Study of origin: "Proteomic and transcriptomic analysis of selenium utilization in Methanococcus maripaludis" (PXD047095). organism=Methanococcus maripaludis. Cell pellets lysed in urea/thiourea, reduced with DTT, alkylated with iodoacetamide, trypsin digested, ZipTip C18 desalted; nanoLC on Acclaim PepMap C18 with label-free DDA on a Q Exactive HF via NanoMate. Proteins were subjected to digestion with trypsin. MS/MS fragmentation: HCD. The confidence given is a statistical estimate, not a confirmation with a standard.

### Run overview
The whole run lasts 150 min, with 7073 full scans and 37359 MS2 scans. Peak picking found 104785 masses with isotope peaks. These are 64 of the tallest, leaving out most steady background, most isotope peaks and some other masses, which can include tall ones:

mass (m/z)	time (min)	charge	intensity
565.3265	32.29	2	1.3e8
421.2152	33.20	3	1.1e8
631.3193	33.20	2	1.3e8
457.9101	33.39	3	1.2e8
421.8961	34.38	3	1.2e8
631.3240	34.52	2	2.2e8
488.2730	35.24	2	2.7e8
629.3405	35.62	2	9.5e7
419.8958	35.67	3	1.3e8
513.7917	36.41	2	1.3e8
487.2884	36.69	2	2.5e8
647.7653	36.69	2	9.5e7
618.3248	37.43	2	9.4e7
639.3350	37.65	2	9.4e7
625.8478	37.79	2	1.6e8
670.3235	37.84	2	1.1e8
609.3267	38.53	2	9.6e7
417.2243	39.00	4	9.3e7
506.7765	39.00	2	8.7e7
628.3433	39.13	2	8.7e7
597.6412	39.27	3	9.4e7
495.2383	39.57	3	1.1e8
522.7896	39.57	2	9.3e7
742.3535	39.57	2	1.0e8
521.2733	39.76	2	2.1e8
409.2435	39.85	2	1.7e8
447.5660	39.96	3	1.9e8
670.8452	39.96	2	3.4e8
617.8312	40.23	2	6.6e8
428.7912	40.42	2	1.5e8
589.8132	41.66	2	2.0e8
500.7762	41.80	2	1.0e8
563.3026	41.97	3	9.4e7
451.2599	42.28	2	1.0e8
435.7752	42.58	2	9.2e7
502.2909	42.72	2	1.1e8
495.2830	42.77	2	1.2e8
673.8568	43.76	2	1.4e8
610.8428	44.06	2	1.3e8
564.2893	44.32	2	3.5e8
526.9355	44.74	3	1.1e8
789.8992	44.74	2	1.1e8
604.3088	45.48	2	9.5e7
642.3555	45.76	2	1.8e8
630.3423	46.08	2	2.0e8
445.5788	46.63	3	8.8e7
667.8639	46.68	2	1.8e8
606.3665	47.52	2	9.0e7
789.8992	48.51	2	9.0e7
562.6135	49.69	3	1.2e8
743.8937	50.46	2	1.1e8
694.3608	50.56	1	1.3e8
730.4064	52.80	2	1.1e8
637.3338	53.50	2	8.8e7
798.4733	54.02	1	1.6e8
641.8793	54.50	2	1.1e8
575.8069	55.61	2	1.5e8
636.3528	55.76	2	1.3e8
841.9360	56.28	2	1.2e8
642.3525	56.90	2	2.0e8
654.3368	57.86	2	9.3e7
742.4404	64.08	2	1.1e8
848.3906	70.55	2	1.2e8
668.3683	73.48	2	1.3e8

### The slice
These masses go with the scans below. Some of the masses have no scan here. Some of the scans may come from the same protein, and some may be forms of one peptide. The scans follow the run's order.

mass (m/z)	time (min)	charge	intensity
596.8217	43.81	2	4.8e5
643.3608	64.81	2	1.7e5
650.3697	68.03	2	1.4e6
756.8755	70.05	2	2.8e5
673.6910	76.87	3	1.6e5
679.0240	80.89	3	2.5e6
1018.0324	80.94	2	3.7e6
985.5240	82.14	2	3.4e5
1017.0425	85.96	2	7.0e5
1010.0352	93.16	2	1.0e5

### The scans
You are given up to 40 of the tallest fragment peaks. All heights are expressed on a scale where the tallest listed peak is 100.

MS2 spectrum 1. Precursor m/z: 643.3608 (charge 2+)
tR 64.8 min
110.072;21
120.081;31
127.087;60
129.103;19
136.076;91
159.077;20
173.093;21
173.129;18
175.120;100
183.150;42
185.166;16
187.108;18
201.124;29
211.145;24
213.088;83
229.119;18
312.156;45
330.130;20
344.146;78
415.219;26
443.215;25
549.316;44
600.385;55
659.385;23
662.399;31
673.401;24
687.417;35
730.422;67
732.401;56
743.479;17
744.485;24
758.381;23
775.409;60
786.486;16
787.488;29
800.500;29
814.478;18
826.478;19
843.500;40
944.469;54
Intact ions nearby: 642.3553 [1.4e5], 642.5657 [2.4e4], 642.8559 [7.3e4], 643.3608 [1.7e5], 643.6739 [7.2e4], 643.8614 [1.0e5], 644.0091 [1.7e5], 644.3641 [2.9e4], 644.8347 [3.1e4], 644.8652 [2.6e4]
Suggested sequence: IDDVIAAEK(+43.01)LR [very likely]
Protein: Thermosome subunit (groL, A0A2L1CBG1)
Peak annotations:
175.120 → y_1
344.146 → b_3
730.422 → y_6
843.500 → y_7
201.124 → a_2
415.219 → a_4
443.215 → b_4
659.385 → y_5
330.130 → internal DDV
826.478 → y_7-NH3
229.119 → b_2

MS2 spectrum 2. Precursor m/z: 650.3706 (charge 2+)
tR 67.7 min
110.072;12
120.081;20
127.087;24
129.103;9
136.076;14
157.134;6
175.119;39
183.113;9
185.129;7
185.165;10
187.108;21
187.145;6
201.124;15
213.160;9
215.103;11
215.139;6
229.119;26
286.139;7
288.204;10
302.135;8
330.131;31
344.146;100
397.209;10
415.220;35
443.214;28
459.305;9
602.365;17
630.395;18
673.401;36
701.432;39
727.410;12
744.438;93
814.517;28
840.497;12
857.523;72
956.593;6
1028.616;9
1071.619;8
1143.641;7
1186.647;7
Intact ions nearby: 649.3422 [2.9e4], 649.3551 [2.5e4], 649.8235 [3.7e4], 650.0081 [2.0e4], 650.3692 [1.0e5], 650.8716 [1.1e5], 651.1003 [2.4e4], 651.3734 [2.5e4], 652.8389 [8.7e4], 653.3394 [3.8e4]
Suggested sequence: IDDVIAAE(+57.02)KLR [toss-up] / IDDVIAAEK(+57.02)LR [long shot]
The doubt is over which residue is modified.
Protein: Thermosome subunit (groL, A0A2L1CBG1), if the peptide is right
Peak annotations (top candidate):
344.146 → b_3
744.438 → y_6
857.523 → y_7
175.119 → y_1
673.401 → y_5
415.220 → a_4
330.131 → internal DDV
443.214 → b_4
229.119 → b_2
187.108 → internal DV-CO
602.365 → y_4
201.124 → a_2
727.410 → y_6-NH3
840.497 → y_7-NH3
215.103 → internal DV
288.204 → y_2
185.165 → internal VI-CO
213.160 → internal VI
1071.619 → y_9
1186.647 → y_10
185.129 → internal IA
956.593 → y_8
157.134 → internal IA-CO

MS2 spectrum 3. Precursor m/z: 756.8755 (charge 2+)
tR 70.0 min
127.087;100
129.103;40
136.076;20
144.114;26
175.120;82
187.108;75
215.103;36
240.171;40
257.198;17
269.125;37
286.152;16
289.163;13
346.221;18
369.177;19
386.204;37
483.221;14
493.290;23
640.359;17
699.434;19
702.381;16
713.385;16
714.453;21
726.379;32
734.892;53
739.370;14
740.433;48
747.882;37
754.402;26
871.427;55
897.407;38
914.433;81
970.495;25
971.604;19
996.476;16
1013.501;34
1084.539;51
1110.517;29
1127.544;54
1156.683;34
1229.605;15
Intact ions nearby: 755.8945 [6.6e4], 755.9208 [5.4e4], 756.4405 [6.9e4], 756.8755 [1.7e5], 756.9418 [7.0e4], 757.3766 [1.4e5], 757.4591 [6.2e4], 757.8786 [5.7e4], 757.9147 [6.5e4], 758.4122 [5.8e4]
Suggested sequence: no reliable match

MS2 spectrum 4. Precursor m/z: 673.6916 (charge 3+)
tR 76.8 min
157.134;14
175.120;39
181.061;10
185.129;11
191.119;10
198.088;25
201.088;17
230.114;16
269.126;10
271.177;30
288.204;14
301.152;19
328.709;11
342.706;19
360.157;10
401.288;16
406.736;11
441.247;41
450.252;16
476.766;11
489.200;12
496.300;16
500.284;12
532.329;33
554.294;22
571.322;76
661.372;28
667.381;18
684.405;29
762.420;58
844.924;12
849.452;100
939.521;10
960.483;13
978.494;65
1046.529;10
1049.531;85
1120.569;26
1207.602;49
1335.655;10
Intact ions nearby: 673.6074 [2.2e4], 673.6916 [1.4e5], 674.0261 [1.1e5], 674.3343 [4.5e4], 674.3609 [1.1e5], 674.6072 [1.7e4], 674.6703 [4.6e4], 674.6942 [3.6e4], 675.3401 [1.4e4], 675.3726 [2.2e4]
Suggested sequence: (+43.01)-VKTQAIQSAAESTEMLLR [likely] / VK(+43.01)TQAIQSAAESTEMLLR [long shot]
The doubt is over which residue is modified.
Protein: Thermosome subunit (groL, A0A2L1CBG1)
Peak annotations (top candidate):
849.452 → y_7
1049.531 → y_9
571.322 → b_5
978.494 → y_8
762.420 → y_6
1207.602 → y_11
441.247 → b_8-H2O++
175.120 → y_1
532.329 → y_4
271.177 → b_2
684.405 → b_6
661.372 → y_5
1120.569 → y_10
554.294 → b_5-NH3
301.152 → internal TQA
342.706 → b_6++
667.381 → b_6-NH3
201.088 → internal AE
230.114 → internal TQ
450.252 → b_8++
401.288 → y_3
157.134 → internal AI-CO
288.204 → y_2
960.483 → y_8-H2O
500.284 → b_4
476.766 → b_9-H2O++
406.736 → b_7++
185.129 → internal AI
1335.655 → y_12

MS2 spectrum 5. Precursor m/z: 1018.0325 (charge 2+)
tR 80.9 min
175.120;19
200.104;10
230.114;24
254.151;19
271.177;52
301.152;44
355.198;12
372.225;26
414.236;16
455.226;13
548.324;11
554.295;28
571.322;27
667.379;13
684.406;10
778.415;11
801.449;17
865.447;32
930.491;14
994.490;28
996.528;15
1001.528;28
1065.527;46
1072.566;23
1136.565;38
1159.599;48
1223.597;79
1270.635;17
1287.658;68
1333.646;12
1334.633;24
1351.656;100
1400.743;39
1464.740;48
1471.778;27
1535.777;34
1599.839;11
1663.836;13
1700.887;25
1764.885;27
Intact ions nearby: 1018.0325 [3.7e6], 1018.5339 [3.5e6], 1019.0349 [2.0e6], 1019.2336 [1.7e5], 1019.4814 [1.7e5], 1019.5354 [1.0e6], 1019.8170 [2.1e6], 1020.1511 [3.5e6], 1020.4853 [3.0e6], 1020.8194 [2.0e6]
Suggested sequence: VK(+43.01)TQAIQSAAESTEM(+15.99)LLR [very likely] / (+43.01)-VKTQAIQSAAESTEM(+15.99)LLR [long shot]
The doubt is over which residue is modified.
Protein: Thermosome subunit (groL, A0A2L1CBG1)
Peak annotations (top candidate):
1351.656 → y_12
1223.597 → y_11
1287.658 → y_12-CH4SO
271.177 → b_2
1159.599 → y_11-CH4SO
1464.740 → y_13
1065.527 → y_9
301.152 → internal TQA
1400.743 → y_13-CH4SO
1136.565 → y_10
1535.777 → y_14
865.447 → y_7
554.295 → b_5-NH3
994.490 → y_8
1001.528 → y_9-CH4SO
1764.885 → y_16
571.322 → b_5
1471.778 → y_14-CH4SO
372.225 → b_3
1700.887 → y_16-CH4SO
230.114 → internal TQ
1334.633 → y_12-NH3
1072.566 → y_10-CH4SO
175.120 → y_1
254.151 → b_2-NH3
801.449 → y_7-CH4SO
414.236 → internal TQAI
930.491 → y_8-CH4SO
1663.836 → y_15
667.379 → b_6-NH3
355.198 → b_3-NH3
1333.646 → y_12-H2O
1599.839 → y_15-CH4SO
548.324 → y_4
778.415 → y_6
684.406 → b_6
200.104 → internal QA

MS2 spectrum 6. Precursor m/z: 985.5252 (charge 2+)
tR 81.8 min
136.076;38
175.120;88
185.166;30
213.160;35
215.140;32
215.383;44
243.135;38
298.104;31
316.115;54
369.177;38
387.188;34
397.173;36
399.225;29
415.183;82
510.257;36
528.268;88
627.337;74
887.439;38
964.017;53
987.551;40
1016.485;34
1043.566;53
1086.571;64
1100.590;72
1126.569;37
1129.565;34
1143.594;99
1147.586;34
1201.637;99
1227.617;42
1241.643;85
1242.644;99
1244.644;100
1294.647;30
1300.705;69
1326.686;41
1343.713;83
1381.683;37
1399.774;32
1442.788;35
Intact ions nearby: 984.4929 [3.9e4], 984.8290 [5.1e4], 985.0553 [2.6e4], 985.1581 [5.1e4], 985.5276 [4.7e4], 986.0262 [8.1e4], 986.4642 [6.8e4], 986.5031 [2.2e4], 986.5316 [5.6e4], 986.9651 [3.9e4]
Suggested sequence: EADVLVVTGPVTGAWEK(+43.01)R [long shot]
Protein: Energy-converting hydrogenase A subunit N (HNP87_000267, A0A7J9S3E1), if the peptide is right
Peak annotations:
1244.644 → y_11
1143.594 → y_10
528.268 → b_5
175.120 → y_1
1343.713 → y_12
415.183 → b_4
627.337 → b_6
1086.571 → y_9
316.115 → b_3
1227.617 → y_11-NH3
1326.686 → y_12-NH3
1126.569 → y_10-NH3
510.257 → b_5-H2O
397.173 → b_4-H2O
1442.788 → y_13
213.160 → internal VL
387.188 → a_4
298.104 → b_3-H2O
185.166 → internal VL-CO
399.225 → internal ADVL

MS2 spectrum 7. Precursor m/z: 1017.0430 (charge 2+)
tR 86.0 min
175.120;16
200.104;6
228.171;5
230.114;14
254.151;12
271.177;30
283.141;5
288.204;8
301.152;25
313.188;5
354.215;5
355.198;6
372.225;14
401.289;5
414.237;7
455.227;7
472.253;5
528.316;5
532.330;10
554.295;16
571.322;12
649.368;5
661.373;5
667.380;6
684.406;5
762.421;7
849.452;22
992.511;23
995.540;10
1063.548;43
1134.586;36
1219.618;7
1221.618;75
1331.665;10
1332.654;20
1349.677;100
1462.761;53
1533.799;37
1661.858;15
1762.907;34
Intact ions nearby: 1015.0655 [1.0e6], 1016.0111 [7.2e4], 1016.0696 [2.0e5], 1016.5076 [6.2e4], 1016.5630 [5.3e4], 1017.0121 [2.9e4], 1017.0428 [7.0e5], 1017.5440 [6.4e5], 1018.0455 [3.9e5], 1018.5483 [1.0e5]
Suggested sequence: not identified

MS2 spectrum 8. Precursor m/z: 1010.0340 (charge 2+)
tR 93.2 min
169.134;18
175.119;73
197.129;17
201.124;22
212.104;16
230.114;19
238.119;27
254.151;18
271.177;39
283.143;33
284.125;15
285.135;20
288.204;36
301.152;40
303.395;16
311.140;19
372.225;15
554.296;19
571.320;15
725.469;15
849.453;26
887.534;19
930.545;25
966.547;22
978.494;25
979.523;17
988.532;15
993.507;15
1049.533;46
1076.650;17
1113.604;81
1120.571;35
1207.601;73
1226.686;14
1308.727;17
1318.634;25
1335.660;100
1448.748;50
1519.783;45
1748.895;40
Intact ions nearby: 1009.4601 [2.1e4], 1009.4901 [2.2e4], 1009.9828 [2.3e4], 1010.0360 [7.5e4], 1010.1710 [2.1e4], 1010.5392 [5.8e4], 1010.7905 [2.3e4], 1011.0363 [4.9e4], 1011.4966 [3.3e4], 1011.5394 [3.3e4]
Against scan 5, the neutral mass is about 16.00 Da lighter. Shared peaks include scan 5's b_2, b_3, b_5 and y_1. Moved by the same mass: that scan's y_7 to 849.453, y_8 to 978.494, y_9 to 1049.533, y_10 to 1120.571, y_11 to 1207.601.
Suggested sequence: VK(+43.01)TQAIQSAAESTEMLLR [very likely]
Protein: Thermosome subunit (groL, A0A2L1CBG1)
Peak annotations:
1335.660 → y_12
175.119 → y_1
1207.601 → y_11
1448.748 → y_13
1049.533 → y_9
1519.783 → y_14
301.152 → internal TQA
1748.895 → y_16
271.177 → b_2
288.204 → y_2
1120.571 → y_10
283.143 → internal TQA-H2O
849.453 → y_7
1318.634 → y_12-NH3
978.494 → y_8
230.114 → internal TQ
554.296 → b_5-NH3
254.151 → b_2-NH3
212.104 → internal TQ-H2O
372.225 → b_3
571.320 → b_5

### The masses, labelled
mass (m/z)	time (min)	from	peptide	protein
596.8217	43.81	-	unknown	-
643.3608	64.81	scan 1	IDDVIAAEK(+43.01)LR	groL
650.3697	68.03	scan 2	IDDVIAAE(+57.02)KLR (only a guess)	groL, if the peptide is right
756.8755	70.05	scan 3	unknown	-
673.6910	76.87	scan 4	(+43.01)-VKTQAIQSAAESTEMLLR (site uncertain)	groL
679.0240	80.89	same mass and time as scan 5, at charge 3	VK(+43.01)TQAIQSAAESTEM(+15.99)LLR (site uncertain)	groL
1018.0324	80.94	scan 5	VK(+43.01)TQAIQSAAESTEM(+15.99)LLR (site uncertain)	groL
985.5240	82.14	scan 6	EADVLVVTGPVTGAWEK(+43.01)R (only a guess)	Energy-converting hydrogenase A subunit N (A0A7J9S3E1), if the peptide is right
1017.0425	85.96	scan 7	unknown	-
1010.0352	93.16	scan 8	VK(+43.01)TQAIQSAAESTEMLLR	groL

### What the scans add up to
- Scans 1, 4, 5 and 8: 2 peptides of Thermosome subunit (groL, A0A2L1CBG1). These scans cover residues 494-522 of its 543 residues. Scan 2 may belong here too.